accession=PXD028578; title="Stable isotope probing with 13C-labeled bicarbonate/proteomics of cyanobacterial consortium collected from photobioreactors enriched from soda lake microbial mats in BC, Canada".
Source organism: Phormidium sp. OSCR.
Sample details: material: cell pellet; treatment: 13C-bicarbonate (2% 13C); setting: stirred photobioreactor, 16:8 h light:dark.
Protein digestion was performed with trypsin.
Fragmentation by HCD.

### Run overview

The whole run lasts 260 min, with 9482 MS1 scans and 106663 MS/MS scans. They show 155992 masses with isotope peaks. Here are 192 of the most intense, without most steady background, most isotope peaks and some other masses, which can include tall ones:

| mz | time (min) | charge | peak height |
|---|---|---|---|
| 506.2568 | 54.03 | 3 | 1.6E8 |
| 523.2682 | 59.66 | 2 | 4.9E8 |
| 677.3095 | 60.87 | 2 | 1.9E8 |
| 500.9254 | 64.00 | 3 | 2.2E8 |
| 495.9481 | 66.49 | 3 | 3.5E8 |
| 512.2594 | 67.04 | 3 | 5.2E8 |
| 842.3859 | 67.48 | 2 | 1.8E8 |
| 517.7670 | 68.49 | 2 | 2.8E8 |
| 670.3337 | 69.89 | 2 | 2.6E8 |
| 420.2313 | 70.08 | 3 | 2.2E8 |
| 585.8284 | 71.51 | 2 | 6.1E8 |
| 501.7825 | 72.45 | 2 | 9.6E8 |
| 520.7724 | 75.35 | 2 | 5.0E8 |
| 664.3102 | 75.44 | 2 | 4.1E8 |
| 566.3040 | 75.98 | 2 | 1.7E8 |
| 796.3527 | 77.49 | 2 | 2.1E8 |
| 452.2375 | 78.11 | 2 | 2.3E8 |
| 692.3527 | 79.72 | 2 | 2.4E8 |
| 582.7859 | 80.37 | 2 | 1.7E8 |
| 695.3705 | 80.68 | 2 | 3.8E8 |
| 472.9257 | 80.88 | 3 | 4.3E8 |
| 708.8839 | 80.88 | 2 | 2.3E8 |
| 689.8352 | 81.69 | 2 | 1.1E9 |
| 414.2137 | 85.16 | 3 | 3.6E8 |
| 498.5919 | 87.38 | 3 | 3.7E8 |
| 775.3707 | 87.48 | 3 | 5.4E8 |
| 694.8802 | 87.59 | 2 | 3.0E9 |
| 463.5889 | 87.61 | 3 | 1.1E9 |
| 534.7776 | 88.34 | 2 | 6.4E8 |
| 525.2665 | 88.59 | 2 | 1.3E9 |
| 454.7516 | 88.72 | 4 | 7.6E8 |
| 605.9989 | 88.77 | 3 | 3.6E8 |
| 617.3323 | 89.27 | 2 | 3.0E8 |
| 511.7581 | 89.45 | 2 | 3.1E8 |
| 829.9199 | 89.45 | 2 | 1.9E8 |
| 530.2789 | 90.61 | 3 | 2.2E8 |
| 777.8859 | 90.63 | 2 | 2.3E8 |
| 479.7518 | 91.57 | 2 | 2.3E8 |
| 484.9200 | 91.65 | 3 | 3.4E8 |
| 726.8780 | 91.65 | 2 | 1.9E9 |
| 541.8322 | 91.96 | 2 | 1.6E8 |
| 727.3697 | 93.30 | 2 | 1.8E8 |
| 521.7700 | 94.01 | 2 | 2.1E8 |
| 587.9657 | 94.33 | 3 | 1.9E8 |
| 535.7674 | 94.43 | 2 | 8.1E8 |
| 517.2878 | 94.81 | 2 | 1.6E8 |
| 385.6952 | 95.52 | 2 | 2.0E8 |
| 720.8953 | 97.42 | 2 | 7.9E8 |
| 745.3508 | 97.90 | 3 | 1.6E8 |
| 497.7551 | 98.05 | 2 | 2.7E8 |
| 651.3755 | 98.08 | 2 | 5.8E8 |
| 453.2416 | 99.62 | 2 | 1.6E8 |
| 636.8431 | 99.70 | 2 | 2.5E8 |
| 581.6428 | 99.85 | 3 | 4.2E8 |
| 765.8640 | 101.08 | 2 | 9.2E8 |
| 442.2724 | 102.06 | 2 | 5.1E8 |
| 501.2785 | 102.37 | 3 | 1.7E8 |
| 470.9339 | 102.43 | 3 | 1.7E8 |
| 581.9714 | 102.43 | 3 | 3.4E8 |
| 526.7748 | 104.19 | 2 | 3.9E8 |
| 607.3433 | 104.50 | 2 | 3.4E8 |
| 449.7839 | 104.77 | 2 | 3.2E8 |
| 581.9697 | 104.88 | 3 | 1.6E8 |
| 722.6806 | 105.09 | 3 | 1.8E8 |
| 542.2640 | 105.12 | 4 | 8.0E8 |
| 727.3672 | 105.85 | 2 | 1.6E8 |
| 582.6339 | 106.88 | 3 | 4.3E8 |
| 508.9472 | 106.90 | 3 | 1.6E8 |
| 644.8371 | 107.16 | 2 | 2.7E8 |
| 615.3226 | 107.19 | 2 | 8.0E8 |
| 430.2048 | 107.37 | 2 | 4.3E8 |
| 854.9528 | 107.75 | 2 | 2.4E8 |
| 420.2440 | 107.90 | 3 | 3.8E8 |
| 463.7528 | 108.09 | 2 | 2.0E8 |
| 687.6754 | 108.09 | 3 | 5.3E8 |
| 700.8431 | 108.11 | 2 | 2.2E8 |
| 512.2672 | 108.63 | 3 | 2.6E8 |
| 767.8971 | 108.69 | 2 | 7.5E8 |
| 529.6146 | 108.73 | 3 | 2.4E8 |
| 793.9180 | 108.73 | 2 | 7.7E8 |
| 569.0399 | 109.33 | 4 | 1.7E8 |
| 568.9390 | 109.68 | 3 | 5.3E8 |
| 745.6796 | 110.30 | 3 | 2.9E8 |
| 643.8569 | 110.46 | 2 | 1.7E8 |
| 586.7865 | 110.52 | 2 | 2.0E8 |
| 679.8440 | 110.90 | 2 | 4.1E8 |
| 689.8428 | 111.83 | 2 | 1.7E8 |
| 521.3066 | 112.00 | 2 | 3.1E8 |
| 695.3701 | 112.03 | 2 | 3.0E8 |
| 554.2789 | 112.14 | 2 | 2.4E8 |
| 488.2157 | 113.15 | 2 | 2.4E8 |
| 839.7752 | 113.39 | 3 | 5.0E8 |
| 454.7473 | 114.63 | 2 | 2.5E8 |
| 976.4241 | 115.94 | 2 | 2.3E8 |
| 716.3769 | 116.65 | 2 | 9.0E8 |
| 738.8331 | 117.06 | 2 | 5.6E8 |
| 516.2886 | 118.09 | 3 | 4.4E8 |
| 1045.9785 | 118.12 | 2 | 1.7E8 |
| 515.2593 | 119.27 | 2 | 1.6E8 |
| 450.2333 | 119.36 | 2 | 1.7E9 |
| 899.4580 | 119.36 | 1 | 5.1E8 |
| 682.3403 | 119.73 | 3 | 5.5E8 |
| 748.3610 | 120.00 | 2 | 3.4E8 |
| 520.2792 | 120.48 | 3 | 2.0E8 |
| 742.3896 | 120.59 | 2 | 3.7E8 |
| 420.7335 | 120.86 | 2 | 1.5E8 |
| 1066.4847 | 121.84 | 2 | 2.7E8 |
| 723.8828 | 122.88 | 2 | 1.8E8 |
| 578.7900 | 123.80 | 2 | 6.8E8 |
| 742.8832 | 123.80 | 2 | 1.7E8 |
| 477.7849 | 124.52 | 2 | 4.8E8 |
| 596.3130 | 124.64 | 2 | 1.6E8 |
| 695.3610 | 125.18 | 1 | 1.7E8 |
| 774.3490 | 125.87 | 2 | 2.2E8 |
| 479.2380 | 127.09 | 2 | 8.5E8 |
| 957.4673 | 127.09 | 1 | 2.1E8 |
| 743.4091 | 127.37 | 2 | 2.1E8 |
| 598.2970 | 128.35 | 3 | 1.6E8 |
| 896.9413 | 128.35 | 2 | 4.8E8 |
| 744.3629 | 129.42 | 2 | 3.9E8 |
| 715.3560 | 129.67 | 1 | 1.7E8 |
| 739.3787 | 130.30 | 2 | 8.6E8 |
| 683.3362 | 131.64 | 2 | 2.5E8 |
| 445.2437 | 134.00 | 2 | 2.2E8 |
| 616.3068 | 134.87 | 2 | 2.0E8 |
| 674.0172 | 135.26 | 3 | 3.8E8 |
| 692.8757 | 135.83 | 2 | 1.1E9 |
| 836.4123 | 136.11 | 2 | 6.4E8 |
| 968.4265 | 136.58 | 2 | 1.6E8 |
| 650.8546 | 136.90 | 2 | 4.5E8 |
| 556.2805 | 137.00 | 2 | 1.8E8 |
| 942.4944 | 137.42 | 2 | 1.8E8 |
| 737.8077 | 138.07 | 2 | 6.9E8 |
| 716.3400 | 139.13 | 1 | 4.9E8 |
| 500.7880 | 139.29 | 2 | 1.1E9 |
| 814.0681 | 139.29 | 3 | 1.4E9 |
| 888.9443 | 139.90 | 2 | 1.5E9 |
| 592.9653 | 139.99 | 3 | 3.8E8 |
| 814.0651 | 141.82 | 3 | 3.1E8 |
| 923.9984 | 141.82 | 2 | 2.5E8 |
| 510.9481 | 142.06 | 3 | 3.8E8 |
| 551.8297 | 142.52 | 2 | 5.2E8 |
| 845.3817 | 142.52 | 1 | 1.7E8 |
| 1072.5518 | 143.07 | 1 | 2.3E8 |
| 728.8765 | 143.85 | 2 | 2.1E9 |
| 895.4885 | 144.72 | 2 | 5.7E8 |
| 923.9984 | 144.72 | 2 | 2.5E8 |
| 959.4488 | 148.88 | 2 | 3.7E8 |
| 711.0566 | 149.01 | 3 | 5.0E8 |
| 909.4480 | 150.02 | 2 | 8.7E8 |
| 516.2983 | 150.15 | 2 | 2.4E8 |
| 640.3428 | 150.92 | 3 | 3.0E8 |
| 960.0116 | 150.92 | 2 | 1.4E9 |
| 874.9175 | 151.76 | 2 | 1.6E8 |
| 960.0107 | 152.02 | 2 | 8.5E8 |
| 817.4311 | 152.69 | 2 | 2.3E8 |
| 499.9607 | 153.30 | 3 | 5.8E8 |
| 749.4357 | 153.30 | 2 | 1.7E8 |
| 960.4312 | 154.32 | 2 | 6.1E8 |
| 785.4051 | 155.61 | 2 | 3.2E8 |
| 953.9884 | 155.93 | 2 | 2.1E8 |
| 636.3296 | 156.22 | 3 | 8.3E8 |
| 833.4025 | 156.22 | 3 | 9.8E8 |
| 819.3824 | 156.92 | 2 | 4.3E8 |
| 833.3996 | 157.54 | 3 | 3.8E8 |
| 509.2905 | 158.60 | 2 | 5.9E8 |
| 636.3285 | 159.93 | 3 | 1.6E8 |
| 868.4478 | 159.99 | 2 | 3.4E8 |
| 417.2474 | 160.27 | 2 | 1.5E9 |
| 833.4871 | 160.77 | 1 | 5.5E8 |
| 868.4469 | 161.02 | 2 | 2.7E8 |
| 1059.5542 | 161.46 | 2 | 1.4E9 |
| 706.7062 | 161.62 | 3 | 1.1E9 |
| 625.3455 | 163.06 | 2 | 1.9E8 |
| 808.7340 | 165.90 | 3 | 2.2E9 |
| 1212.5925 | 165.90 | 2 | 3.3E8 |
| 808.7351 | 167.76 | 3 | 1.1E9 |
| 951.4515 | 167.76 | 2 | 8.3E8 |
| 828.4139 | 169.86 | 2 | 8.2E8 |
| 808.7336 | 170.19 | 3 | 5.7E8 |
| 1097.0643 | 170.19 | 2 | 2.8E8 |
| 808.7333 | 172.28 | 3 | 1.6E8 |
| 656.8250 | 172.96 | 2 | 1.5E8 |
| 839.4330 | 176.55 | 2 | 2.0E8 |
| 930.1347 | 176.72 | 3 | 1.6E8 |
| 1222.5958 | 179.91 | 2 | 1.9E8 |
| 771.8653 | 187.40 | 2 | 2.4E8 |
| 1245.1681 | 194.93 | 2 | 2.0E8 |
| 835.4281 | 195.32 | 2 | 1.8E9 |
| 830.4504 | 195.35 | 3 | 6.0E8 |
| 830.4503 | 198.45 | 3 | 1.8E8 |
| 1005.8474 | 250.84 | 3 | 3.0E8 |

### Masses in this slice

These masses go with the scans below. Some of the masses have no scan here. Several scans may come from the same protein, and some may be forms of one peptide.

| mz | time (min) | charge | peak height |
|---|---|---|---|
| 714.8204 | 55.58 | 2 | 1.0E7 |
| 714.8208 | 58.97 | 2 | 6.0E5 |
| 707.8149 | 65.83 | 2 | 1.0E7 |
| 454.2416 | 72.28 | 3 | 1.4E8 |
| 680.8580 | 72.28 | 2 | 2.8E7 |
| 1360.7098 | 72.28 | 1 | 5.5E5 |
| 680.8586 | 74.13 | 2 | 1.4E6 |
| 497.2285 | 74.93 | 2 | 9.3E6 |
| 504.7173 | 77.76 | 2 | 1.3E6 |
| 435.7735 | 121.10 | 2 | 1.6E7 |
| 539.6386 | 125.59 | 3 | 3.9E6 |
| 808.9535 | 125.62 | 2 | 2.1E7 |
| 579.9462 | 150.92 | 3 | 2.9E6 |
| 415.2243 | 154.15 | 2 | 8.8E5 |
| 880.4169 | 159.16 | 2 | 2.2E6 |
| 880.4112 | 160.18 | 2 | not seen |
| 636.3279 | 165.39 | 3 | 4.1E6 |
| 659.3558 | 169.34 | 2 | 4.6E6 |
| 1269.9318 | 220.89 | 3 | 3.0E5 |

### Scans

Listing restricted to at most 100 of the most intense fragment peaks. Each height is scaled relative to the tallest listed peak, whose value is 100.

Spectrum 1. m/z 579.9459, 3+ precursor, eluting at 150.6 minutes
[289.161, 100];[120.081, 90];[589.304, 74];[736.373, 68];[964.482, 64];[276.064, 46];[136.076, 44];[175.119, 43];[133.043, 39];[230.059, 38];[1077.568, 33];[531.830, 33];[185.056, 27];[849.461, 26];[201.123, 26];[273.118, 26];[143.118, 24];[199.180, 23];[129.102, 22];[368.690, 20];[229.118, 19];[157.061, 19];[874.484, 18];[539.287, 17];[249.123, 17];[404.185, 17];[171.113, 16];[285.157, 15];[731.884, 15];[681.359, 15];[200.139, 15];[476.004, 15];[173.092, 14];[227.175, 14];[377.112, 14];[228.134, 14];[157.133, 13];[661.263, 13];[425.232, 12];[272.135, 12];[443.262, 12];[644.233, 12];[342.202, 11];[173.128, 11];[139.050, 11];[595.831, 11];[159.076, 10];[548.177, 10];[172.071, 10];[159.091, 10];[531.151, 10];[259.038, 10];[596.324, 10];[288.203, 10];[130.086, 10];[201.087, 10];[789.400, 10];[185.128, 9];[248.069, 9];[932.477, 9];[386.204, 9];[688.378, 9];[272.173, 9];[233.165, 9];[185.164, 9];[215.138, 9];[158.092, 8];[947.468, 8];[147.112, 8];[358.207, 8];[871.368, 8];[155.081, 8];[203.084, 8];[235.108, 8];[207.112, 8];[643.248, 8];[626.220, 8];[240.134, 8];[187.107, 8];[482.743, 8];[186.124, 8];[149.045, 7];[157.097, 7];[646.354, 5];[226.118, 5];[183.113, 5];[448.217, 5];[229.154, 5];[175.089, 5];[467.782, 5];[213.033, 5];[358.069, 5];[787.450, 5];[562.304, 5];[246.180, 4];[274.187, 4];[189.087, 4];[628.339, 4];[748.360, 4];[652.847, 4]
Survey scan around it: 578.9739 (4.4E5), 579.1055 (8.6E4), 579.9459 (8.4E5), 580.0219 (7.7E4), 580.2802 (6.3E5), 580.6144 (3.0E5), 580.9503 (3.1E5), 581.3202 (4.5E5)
Fragment matches:
- 175.119: y1
- 289.161: y2
- 404.185: y3
- 589.304: y5
- 736.373: y6
- 368.690: y6²⁺
- 849.461: y7
- 425.232: y7²⁺
- 964.482: y8
- 482.743: y8²⁺
- 1077.568: y9
- 539.287: y9²⁺
- 595.831: y10²⁺
- 652.847: y11²⁺
- 681.359: y12²⁺
- 731.884: y13²⁺
- 789.400: y14²⁺
- 276.064: b2
- 377.112: b3
- 548.177: b5
- 661.263: b6
- 158.092: y1-NH3
- 272.135: y2-NH3
- 531.151: b5-NH3
- 643.248: b6-H2O
- 644.233: b6-NH3
- 871.368: b8-H2O
- 133.043: a1
- 248.069: a2
- 159.076: internal TG
- 172.071: internal GN
- 186.124: internal GK
- 199.180: internal IL-CO
- 200.139: internal NI-CO
- 201.123: internal LD-CO
- 227.175: internal IL
- 228.134: internal NI
- 229.118: internal LD
- 273.118: internal TGN
- 285.157: internal GNI
- 342.202: internal ILD
- 386.204: internal TGNI
- 448.217: internal FGKD
- 120.081: F immonium
Peptide: C[+57.0215]DTGNILDIFGKDNR
Assignment confidence: near certain

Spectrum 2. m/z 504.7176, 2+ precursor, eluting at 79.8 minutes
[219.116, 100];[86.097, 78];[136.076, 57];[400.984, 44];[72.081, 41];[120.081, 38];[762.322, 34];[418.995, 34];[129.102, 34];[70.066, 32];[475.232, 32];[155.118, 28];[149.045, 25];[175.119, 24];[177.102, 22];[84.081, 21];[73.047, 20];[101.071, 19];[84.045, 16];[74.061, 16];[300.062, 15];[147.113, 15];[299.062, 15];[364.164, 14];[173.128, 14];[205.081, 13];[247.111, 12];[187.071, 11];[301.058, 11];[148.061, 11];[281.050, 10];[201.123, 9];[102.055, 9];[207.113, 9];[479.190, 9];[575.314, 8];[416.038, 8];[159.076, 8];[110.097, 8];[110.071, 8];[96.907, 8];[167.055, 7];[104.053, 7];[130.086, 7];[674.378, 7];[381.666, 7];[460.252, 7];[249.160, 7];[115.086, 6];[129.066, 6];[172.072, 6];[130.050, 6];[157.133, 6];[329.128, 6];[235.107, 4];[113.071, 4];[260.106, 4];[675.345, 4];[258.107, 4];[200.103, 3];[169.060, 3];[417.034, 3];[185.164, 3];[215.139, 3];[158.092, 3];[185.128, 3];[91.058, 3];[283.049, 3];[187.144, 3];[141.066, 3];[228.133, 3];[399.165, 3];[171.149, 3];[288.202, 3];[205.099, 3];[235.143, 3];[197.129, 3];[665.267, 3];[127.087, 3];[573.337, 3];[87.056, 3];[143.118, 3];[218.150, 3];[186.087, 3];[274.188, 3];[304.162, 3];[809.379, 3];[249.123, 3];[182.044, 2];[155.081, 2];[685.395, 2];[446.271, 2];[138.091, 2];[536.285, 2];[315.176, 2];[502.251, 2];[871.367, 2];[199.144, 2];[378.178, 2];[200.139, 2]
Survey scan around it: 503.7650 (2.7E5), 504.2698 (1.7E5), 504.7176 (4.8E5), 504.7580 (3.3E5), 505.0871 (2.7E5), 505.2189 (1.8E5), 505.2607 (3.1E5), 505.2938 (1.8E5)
Fragment matches:
- 147.113: y1
- 364.164: y3
- 479.190: y4
- 665.267: y5
- 762.322: y6
- 381.666: y6²⁺
- 247.111: b2
- 129.102: y1-H2O
- 130.086: y1-NH3
- 219.116: a2
- 399.165: internal PWD
- 70.066: P immonium
- 72.081: V immonium
- 84.081: K-NH3 immonium
- 104.053: M immonium
Peptide: M[+15.9949]VPWDGC[+57.0215]K
Assignment confidence: likely

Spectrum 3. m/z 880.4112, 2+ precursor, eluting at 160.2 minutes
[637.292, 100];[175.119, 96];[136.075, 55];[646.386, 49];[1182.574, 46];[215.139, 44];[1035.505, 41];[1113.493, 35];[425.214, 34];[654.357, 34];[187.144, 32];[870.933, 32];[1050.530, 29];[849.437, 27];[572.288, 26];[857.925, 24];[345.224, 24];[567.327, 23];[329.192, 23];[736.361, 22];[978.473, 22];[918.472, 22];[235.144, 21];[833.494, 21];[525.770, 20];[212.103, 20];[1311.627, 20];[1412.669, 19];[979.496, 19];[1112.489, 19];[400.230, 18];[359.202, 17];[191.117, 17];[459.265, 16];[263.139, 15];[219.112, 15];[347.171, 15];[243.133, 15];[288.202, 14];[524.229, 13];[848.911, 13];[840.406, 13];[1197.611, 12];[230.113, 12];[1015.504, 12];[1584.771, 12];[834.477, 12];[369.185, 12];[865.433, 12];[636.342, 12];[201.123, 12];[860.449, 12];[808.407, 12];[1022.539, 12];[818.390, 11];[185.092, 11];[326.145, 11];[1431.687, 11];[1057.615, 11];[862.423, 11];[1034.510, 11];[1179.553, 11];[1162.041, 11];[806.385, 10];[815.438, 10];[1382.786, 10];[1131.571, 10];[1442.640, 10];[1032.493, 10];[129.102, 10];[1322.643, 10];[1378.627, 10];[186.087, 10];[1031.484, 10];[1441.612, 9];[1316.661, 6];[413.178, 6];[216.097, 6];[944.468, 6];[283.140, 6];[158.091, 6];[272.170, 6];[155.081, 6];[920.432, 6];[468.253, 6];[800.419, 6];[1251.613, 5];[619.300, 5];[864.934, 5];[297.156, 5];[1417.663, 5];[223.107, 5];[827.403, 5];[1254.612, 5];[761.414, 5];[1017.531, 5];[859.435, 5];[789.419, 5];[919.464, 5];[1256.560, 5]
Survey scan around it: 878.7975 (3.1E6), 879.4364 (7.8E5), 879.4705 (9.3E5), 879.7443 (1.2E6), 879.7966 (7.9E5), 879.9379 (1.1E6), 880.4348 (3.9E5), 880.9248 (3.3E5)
Fragment matches:
- 175.119: y1
- 425.214: y3
- 637.292: y5
- 736.361: y6
- 849.437: y7
- 1035.505: y9
- 1182.574: y10
- 1311.627: y11
- 1412.669: y12
- 219.112: b2
- 158.091: y1-NH3
- 191.117: a2
- 136.075: Y immonium
Peptide: FAETEFGELVPDYSR
Assignment confidence: near certain

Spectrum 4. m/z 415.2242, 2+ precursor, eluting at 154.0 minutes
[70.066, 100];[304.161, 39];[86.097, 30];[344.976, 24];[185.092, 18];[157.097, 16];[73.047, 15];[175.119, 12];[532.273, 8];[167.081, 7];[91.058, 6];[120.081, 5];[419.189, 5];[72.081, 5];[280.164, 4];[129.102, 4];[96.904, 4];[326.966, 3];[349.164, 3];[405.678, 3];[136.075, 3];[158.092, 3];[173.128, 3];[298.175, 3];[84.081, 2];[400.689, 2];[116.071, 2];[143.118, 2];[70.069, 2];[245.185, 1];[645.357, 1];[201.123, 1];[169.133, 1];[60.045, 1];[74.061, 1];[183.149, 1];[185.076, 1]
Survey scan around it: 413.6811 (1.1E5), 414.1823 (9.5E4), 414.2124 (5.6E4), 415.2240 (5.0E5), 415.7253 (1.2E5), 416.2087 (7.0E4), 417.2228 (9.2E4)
Fragment matches:
- 175.119: y1
- 304.161: y2
- 419.189: y3
- 532.273: y4
- 645.357: y5
- 185.092: b2
- 298.175: b3
- 158.092: y1-NH3
- 167.081: b2-H2O
- 280.164: b3-H2O
- 157.097: a2
- 173.128: internal SI-CO
- 201.123: internal SI
- 60.045: S immonium
- 70.066: P immonium
- 86.097: L/I immonium
Peptide: PSILDER
Assignment confidence: near certain

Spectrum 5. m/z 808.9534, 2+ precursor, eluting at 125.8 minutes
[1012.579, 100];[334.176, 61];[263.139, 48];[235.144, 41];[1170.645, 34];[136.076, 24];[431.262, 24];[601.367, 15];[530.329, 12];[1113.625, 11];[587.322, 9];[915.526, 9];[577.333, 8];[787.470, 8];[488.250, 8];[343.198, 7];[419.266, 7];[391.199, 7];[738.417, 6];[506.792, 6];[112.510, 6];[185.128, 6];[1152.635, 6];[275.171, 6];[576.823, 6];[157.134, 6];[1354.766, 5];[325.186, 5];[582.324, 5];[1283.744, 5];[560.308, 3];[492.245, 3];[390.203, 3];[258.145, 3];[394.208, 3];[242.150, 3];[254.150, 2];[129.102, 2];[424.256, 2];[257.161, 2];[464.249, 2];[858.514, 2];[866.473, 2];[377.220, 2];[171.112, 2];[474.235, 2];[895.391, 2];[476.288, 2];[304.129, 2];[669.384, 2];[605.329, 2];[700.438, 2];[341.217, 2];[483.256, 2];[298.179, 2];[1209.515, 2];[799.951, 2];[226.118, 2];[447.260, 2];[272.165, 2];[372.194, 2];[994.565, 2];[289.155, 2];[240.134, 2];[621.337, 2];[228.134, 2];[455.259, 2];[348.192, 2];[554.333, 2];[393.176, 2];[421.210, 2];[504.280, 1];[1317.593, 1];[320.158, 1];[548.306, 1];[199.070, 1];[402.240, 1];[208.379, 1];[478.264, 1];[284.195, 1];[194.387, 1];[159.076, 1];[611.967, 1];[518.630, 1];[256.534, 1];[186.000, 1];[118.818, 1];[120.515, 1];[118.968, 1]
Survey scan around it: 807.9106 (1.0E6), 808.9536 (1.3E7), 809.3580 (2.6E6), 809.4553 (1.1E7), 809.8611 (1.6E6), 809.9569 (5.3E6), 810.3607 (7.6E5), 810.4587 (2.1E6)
Fragment matches:
- 275.171: y2
- 431.262: y4
- 530.329: y5
- 601.367: y6
- 700.438: y7
- 787.470: y8
- 915.526: y10
- 1012.579: y11
- 506.792: y11²⁺
- 1113.625: y12
- 1170.645: y13
- 1354.766: y15
- 263.139: b2
- 334.176: b3
- 447.260: b4
- 504.280: b5
- 605.329: b6
- 129.102: y1-H2O
- 257.161: y2-H2O
- 258.145: y2-NH3
- 994.565: y11-H2O
- 548.306: y12-H2O²⁺
- 1152.635: y13-H2O
- 576.823: y13-H2O²⁺
- 587.322: b6-H2O
- 235.144: a2
- 419.266: a4
- 476.288: a5
- 577.333: a6
- 799.951: parent-H2O²⁺
- 157.134: internal AL-CO
- 159.076: internal GT
- 171.112: internal VA
- 185.128: internal AL
- 226.118: internal PGA
- 228.134: internal VQ
- 242.150: internal ALG
- 284.195: internal VAL
- 341.217: internal VALG
- 343.198: internal ALGT
- 483.256: internal PGASVA
- 136.076: Y immonium
Peptide: YVALGTPGASVAVGVQK
Assignment confidence: near certain

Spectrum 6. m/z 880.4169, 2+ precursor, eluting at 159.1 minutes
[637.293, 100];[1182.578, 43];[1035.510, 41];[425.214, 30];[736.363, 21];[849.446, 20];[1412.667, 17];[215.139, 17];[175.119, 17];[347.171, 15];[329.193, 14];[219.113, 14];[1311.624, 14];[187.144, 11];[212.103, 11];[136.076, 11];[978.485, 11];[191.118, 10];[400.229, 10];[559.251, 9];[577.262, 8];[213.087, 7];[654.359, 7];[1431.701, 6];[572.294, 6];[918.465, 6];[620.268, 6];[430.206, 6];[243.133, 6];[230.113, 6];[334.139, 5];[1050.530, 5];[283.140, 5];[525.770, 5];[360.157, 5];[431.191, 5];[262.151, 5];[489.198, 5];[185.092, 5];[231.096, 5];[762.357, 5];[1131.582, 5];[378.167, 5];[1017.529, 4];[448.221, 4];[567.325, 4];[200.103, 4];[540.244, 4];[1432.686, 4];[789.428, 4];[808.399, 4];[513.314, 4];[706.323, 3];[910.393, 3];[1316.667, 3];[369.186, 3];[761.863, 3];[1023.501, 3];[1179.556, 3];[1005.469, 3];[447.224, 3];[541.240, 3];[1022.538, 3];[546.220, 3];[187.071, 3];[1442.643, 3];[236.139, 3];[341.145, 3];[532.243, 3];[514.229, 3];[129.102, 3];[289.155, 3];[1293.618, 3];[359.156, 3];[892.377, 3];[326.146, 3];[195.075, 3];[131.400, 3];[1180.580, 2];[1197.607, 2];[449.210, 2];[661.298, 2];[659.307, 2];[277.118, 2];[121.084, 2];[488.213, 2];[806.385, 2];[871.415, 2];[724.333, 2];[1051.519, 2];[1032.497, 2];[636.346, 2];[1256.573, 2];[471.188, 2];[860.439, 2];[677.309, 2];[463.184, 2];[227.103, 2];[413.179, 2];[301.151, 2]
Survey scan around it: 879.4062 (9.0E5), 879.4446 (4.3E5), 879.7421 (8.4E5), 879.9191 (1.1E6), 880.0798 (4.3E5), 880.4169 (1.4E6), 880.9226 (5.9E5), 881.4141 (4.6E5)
The same precursor as scan 3. Recurring here: scan 3's y3, y5, y6, y7, y9, y10, y11 and y12.
Fragment matches:
- 175.119: y1
- 262.151: y2
- 425.214: y3
- 540.244: y4
- 637.293: y5
- 736.363: y6
- 849.446: y7
- 978.485: y8
- 1035.510: y9
- 1182.578: y10
- 1311.624: y11
- 1412.667: y12
- 219.113: b2
- 620.268: y5-NH3
- 1293.618: y11-H2O
- 762.357: y13-H2O²⁺
- 431.191: b4-H2O
- 191.118: a2
- 185.092: internal PD-CO
- 187.071: internal GE
- 213.087: internal PD
- 215.139: internal EL-CO
- 231.096: internal ET
- 243.133: internal EL
- 277.118: internal EF
- 334.139: internal EFG
- 360.157: internal TEF-H2O
- 378.167: internal TEF
- 447.224: internal FGEL
- 463.184: internal EFGE
- 136.076: Y immonium
Peptide: FAETEFGELVPDYSR
Assignment confidence: near certain

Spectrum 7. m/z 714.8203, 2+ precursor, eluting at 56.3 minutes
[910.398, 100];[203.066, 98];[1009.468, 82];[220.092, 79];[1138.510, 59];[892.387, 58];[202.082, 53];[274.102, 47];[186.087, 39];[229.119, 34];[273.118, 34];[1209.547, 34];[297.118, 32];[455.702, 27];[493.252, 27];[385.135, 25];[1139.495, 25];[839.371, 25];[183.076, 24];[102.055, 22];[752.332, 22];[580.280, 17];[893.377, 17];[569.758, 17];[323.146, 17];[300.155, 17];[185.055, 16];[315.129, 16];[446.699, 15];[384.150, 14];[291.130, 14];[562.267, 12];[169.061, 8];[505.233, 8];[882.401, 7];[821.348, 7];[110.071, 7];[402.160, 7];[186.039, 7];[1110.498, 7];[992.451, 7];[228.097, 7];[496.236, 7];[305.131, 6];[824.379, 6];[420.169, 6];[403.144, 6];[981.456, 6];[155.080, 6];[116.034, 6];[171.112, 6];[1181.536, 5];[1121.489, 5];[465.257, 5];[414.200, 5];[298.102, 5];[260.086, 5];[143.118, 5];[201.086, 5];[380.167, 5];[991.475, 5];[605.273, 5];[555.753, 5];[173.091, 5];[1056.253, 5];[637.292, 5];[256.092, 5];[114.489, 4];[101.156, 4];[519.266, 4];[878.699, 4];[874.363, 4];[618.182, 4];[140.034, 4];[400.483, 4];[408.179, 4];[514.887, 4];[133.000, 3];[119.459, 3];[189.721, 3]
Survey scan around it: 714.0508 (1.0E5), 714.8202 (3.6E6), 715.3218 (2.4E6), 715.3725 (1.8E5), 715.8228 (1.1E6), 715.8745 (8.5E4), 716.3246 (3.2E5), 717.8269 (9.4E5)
Fragment matches:
- 220.092: y2
- 291.130: y3
- 420.169: y4
- 186.087: b2
- 323.146: b3
- 380.167: b4
- 493.252: b5
- 580.280: b6
- 752.332: b8
- 839.371: b9
- 910.398: b10
- 455.702: b10²⁺
- 1009.468: b11
- 505.233: b11²⁺
- 1138.510: b12
- 569.758: b12²⁺
- 1209.547: b13
- 605.273: b13²⁺
- 202.082: y2-H2O
- 203.066: y2-NH3
- 273.118: y3-H2O
- 274.102: y3-NH3
- 402.160: y4-H2O
- 403.144: y4-NH3
- 169.061: b2-NH3
- 305.131: b3-H2O
- 562.267: b6-H2O
- 821.348: b9-H2O
- 892.387: b10-H2O
- 893.377: b10-NH3
- 446.699: b10-H2O²⁺
- 992.451: b11-NH3
- 496.236: b11-H2O²⁺
- 1121.489: b12-NH3
- 465.257: a5
- 882.401: a10
- 143.118: internal GL-CO
- 171.112: internal GL
- 173.091: internal EA-CO
- 183.076: internal EA-H2O
- 201.086: internal EA
- 229.119: internal VE
- 260.086: internal SGD
- 297.118: internal EAN-H2O
- 300.155: internal AVE
- 315.129: internal EAN
- 414.200: internal VEAN
- 102.055: E immonium
- 110.071: H immonium
Peptide: ANHGLSGDSAVEANS
Assignment confidence: near certain

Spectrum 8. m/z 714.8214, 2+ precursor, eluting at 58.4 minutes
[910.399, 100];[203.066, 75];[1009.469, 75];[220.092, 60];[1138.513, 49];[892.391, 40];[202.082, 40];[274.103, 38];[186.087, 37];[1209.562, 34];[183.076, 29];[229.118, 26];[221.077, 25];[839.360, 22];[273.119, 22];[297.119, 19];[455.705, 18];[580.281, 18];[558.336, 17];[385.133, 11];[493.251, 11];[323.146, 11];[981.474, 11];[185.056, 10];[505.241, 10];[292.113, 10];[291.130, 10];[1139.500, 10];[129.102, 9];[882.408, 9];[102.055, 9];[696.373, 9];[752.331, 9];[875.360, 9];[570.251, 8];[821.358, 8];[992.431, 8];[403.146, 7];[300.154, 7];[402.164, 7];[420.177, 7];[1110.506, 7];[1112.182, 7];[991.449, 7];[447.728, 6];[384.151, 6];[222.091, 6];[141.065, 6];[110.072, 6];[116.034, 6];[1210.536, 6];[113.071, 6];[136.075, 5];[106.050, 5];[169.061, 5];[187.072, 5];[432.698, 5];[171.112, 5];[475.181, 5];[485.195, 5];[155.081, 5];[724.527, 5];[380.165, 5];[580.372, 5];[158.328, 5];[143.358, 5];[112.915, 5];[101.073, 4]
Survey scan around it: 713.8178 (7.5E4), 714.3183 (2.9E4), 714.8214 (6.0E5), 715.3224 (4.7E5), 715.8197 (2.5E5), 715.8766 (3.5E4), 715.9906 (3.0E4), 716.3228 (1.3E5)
Same precursor as scan 7, but 2 min later. Recurring here: scan 7's b10²⁺, b11, b11²⁺, b12, b13, y2, y3 and y4.
Fragment matches:
- 106.050: y1
- 220.092: y2
- 291.130: y3
- 420.177: y4
- 186.087: b2
- 323.146: b3
- 380.165: b4
- 493.251: b5
- 580.281: b6
- 752.331: b8
- 839.360: b9
- 910.399: b10
- 455.705: b10²⁺
- 1009.469: b11
- 505.241: b11²⁺
- 1138.513: b12
- 1209.562: b13
- 202.082: y2-H2O
- 203.066: y2-NH3
- 273.119: y3-H2O
- 274.103: y3-NH3
- 402.164: y4-H2O
- 403.146: y4-NH3
- 169.061: b2-NH3
- 821.358: b9-H2O
- 892.391: b10-H2O
- 991.449: b11-H2O
- 992.431: b11-NH3
- 882.408: a10
- 981.474: a11
- 171.112: internal GL
- 229.118: internal VE
- 300.154: internal AVE
- 102.055: E immonium
- 110.072: H immonium
Peptide: ANHGLSGDSAVEANS
Assignment confidence: near certain

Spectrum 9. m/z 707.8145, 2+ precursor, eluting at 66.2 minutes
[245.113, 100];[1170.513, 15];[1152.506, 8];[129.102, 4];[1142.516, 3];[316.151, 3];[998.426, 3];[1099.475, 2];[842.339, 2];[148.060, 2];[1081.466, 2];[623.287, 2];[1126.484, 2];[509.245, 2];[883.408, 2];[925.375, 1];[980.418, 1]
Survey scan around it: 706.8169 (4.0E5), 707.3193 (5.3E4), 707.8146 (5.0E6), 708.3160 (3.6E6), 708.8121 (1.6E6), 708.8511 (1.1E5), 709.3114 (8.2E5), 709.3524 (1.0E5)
Fragment matches:
- 148.060: y1
- 245.113: y2
- 316.151: y3
- 509.245: b6
- 623.287: b8
- 883.408: b10
- 998.426: b11
- 1099.475: b12
- 1170.513: b13
- 1126.484: y11-H2O
- 980.418: b11-H2O
- 1081.466: b12-H2O
- 1152.506: b13-H2O
- 129.102: a2
- 1142.516: a13
Peptide: GVGGHTGGPYDTAPE
Assignment confidence: near certain

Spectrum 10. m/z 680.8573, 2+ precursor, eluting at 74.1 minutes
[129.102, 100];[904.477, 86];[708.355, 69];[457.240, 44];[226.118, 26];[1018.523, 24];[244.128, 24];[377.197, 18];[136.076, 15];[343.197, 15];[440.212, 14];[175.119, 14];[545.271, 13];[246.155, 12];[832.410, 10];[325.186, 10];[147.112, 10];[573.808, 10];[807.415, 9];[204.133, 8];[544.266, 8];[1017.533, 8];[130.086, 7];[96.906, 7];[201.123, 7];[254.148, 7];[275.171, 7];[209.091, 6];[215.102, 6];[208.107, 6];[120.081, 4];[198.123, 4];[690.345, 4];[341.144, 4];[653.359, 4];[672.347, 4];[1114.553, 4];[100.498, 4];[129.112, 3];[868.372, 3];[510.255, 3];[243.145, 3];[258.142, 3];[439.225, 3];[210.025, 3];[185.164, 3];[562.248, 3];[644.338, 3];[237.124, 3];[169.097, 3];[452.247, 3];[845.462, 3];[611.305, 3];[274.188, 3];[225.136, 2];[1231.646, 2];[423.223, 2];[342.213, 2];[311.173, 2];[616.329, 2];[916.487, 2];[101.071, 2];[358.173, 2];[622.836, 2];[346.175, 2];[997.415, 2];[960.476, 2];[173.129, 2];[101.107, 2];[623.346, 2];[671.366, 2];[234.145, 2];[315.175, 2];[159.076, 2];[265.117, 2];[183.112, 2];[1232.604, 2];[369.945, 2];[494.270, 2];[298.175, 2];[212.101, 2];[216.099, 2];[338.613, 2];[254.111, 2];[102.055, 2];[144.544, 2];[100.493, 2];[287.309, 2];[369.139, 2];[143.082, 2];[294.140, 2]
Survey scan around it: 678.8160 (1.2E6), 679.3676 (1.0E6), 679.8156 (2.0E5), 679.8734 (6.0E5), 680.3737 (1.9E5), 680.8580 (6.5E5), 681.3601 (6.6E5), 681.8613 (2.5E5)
Fragment matches:
- 147.112: y1
- 423.223: y3
- 510.255: y4
- 611.305: y5
- 708.355: y6
- 904.477: y8
- 1018.523: y9
- 573.808: y10²⁺
- 215.102: b2
- 343.197: b3
- 457.240: b4
- 653.359: b6
- 129.102: y1-H2O
- 130.086: y1-NH3
- 258.142: y2-H2O
- 690.345: y6-H2O
- 325.186: b3-H2O
- 439.225: b4-H2O
- 440.212: b4-NH3
- 672.347: parent-NH3²⁺
- 212.101: internal NP
- 243.145: internal KN
- 244.128: internal DK
- 298.175: internal VPT
- 311.173: internal NPV
- 358.173: internal DKN
- 562.248: internal PTSFE
- 101.107: K immonium
- 102.055: E immonium
- 120.081: F immonium
Peptide: VDKNPVPTSFEK
Assignment confidence: near certain

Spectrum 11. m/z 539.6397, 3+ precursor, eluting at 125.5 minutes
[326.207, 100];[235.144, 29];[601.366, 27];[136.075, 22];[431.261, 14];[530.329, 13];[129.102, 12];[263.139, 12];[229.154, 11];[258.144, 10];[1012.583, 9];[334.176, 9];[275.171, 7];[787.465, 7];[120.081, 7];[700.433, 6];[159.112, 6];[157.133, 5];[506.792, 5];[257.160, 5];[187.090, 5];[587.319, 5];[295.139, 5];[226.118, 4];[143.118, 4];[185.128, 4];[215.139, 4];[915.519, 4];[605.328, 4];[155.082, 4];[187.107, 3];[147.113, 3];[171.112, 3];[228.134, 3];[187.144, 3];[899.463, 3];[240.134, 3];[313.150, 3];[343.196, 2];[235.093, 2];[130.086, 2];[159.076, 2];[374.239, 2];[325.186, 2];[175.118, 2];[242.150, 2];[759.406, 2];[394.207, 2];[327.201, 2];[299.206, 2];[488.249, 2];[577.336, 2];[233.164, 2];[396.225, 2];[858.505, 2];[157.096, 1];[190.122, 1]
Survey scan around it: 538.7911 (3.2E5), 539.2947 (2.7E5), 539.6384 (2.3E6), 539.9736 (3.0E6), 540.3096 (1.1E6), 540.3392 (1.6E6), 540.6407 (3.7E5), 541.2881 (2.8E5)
Same neutral mass as scan 5, at another charge and at about the same time. The peaks in common include that scan's y4, y5, y6, y7, y8, y10, y11 and y11²⁺.
Fragment matches:
- 147.113: y1
- 275.171: y2
- 374.239: y3
- 431.261: y4
- 530.329: y5
- 601.366: y6
- 700.433: y7
- 787.465: y8
- 858.505: y9
- 915.519: y10
- 1012.583: y11
- 506.792: y11²⁺
- 263.139: b2
- 334.176: b3
- 605.328: b6
- 759.406: b8
- 129.102: y1-H2O
- 130.086: y1-NH3
- 257.160: y2-H2O
- 258.144: y2-NH3
- 587.319: b6-H2O
- 899.463: b10-H2O
- 235.144: a2
- 577.336: a6
- 143.118: internal VA-CO
- 155.082: internal PG
- 157.096: internal VG
- 157.133: internal AL-CO
- 159.076: internal GT
- 159.112: internal SV-CO
- 171.112: internal VA
- 185.128: internal AL
- 187.107: internal SV
- 226.118: internal PGA
- 228.134: internal VQ
- 242.150: internal ALG
- 313.150: internal GTPG
- 327.201: internal VAVG
- 343.196: internal ALGT
- 136.075: Y immonium
Peptide: YVALGTPGASVAVGVQK
Assignment confidence: near certain

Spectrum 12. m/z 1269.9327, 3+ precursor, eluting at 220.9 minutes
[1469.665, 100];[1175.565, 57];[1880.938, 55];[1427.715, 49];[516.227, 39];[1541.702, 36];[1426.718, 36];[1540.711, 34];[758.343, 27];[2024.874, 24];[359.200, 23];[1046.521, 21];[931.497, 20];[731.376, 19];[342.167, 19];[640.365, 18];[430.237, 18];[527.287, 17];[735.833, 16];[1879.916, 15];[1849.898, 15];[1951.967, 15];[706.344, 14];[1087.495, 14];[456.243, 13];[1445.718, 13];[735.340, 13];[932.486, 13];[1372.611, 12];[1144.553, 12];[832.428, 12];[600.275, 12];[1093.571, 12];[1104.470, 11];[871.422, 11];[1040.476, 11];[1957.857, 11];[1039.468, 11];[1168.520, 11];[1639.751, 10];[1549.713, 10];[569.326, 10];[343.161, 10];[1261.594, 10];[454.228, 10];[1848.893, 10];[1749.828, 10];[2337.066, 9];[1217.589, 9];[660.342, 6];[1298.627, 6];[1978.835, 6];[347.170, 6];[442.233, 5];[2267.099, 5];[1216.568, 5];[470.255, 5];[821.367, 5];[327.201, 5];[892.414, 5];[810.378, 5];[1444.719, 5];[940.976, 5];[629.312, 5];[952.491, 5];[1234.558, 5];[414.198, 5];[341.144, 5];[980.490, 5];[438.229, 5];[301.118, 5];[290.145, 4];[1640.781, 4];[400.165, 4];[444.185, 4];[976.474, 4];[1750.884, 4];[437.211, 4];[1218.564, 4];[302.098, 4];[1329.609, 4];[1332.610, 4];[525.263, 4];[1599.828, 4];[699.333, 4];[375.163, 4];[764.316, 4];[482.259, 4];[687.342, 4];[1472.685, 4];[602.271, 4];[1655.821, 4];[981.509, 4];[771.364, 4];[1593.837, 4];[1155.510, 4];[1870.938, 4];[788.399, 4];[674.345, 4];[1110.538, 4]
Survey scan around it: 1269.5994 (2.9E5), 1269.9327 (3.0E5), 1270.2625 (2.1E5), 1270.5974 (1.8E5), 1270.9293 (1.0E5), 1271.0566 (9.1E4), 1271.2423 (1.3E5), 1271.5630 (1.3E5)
Fragment matches: none
Peptide: no reliable match

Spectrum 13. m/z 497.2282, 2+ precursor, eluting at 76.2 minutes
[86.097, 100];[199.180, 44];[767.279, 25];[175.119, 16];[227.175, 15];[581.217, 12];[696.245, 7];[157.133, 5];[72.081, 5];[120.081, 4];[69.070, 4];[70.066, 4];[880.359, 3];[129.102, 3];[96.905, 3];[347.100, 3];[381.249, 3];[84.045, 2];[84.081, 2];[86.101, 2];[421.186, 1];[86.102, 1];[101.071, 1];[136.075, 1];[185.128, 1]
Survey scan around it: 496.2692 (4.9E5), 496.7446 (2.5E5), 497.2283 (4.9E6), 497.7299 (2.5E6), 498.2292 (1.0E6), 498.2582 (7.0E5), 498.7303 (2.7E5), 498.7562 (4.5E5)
Fragment matches:
- 175.119: y1
- 421.186: y3
- 581.217: y4
- 696.245: y5
- 767.279: y6
- 880.359: y7
- 227.175: b2
- 199.180: a2
- 157.133: internal LA-CO
- 185.128: internal LA
- 347.100: internal ADC[+57.0215]
- 86.097: L/I immonium
Peptide: ILADC[+57.0215]MDR
Assignment confidence: near certain

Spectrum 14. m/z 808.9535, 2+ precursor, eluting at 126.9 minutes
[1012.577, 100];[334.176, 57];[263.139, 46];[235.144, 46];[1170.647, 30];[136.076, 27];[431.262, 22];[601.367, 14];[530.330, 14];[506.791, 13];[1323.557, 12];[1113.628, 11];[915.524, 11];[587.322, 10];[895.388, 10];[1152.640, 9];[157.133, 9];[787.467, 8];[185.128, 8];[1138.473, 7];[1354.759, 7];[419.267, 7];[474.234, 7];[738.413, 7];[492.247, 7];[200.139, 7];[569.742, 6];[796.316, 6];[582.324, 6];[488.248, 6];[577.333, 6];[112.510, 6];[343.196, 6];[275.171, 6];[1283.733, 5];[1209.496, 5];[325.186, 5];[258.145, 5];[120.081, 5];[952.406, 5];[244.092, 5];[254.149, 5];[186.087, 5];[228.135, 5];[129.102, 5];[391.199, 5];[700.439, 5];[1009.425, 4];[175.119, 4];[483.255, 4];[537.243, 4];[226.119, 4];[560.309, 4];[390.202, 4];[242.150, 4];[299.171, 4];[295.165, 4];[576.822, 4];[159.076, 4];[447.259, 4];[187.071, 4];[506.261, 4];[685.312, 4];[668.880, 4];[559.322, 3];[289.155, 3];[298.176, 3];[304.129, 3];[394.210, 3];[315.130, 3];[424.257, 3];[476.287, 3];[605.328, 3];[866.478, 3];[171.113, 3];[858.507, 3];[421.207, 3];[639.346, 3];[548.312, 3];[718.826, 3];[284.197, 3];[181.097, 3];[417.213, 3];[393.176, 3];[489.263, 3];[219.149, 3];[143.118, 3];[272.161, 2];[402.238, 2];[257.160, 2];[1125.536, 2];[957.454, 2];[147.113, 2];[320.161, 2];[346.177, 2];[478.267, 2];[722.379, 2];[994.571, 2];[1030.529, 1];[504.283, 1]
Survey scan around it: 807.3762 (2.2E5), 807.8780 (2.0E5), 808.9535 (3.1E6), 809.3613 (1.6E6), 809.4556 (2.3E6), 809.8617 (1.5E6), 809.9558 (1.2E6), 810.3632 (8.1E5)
The same precursor as scan 5. Shared peaks include scan 5's y7, y8, y10, y11, y11²⁺, y12, y13 and y15.
Fragment matches:
- 147.113: y1
- 275.171: y2
- 431.262: y4
- 530.330: y5
- 601.367: y6
- 700.439: y7
- 787.467: y8
- 858.507: y9
- 915.524: y10
- 1012.577: y11
- 506.791: y11²⁺
- 1113.628: y12
- 1170.647: y13
- 1283.733: y14
- 1354.759: y15
- 263.139: b2
- 334.176: b3
- 447.259: b4
- 504.283: b5
- 605.328: b6
- 129.102: y1-H2O
- 257.160: y2-H2O
- 258.145: y2-NH3
- 994.571: y11-H2O
- 548.312: y12-H2O²⁺
- 1152.640: y13-H2O
- 576.822: y13-H2O²⁺
- 668.880: y15-H2O²⁺
- 587.322: b6-H2O
- 235.144: a2
- 419.267: a4
- 476.287: a5
- 577.333: a6
- 143.118: internal VA-CO
- 157.133: internal AL-CO
- 159.076: internal GT
- 171.113: internal VA
- 185.128: internal AL
- 200.139: internal VQ-CO
- 226.119: internal PGA
- 228.135: internal VQ
- 242.150: internal ALG
- 254.149: internal LGT-H2O
- 272.161: internal LGT
- 284.197: internal VAL
- 343.196: internal ALGT
- 483.255: internal PGASVA
- 136.076: Y immonium
Peptide: YVALGTPGASVAVGVQK
Assignment confidence: near certain

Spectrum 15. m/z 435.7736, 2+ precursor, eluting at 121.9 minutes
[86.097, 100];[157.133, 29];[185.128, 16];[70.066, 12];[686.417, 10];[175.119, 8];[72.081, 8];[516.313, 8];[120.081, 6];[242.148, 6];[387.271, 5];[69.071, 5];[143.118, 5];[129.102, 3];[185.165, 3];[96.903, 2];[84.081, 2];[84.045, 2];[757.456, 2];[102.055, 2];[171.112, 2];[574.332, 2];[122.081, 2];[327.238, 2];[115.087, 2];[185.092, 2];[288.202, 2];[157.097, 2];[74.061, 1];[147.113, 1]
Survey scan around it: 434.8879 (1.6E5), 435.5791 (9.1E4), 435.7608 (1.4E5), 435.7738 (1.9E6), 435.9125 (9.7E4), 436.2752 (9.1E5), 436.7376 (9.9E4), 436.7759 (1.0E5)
Fragment matches:
- 175.119: y1
- 288.202: y2
- 387.271: y3
- 516.313: y4
- 686.417: y6
- 757.456: y7
- 185.128: b2
- 242.148: b3
- 157.133: a2
- 143.118: internal GL-CO
- 171.112: internal GL
- 72.081: V immonium
- 84.045: E-H2O immonium
- 86.097: L/I immonium
- 102.055: E immonium
Peptide: IAGLEVLR
Assignment confidence: likely
Could also be: IAGIEVLR - long shot
These differ only by I and L, which have the same mass.

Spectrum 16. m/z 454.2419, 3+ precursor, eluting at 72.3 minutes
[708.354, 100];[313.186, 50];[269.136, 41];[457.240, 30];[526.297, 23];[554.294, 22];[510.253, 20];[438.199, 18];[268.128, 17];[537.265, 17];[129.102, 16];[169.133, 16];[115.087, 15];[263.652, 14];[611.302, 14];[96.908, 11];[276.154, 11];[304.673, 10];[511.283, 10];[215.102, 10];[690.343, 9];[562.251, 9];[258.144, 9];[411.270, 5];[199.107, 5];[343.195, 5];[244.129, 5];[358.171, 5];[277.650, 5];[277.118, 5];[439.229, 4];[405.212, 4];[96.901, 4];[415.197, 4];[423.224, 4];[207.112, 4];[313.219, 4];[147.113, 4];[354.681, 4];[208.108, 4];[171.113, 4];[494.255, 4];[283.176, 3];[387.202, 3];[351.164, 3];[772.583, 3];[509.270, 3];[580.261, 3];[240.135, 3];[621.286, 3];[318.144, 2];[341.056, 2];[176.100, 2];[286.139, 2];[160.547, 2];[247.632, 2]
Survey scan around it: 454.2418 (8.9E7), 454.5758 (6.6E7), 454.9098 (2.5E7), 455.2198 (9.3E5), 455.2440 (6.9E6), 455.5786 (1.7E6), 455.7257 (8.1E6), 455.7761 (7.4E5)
Same neutral mass as scan 10, at another charge, but 2 min earlier. Recurring here: scan 10's b2, b3, b4, y1, y3, y4, y5 and y6.
Fragment matches:
- 147.113: y1
- 276.154: y2
- 423.224: y3
- 510.253: y4
- 611.302: y5
- 708.354: y6
- 354.681: y6²⁺
- 215.102: b2
- 343.195: b3
- 457.240: b4
- 554.294: b5
- 277.650: b5²⁺
- 129.102: y1-H2O
- 258.144: y2-H2O
- 405.212: y3-H2O
- 690.343: y6-H2O
- 439.229: b4-H2O
- 537.265: b5-NH3
- 269.136: b5-NH3²⁺
- 526.297: a5
- 171.113: internal PT-CO
- 199.107: internal PT
- 244.129: internal DK
- 268.128: internal PTS-H2O
- 277.118: internal FE
- 286.139: internal PTS
- 358.171: internal DKN
- 562.251: internal PTSFE
Peptide: VDKNPVPTSFEK
Assignment confidence: near certain

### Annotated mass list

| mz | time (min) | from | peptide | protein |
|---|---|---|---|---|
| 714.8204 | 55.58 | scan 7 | ANHGLSGDSAVEANS | - |
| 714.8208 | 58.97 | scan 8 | ANHGLSGDSAVEANS | - |
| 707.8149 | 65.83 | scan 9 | GVGGHTGGPYDTAPE | - |
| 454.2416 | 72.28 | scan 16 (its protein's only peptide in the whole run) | VDKNPVPTSFEK | psaA (rests on one peptide) |
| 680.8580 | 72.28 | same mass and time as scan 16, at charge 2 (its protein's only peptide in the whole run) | VDKNPVPTSFEK | psaA (rests on one peptide) |
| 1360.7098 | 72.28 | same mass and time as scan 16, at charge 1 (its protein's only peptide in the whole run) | VDKNPVPTSFEK | psaA (rests on one peptide) |
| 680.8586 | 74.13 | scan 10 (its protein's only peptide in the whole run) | VDKNPVPTSFEK | psaA (rests on one peptide) |
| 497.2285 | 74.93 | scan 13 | ILADC[+57.0215]MDR | - |
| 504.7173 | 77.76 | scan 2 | M[+15.9949]VPWDGC[+57.0215]K (uncertain) | - |
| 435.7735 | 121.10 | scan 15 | IAGLEVLR (I or L uncertain) | - |
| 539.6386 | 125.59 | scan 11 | YVALGTPGASVAVGVQK | - |
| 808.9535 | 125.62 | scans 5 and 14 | YVALGTPGASVAVGVQK | - |
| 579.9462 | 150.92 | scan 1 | C[+57.0215]DTGNILDIFGKDNR | - |
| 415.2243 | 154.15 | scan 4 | PSILDER | - |
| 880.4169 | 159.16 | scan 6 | FAETEFGELVPDYSR | - |
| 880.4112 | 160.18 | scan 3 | FAETEFGELVPDYSR | - |
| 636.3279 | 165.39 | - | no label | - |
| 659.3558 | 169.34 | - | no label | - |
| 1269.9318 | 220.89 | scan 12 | no label | - |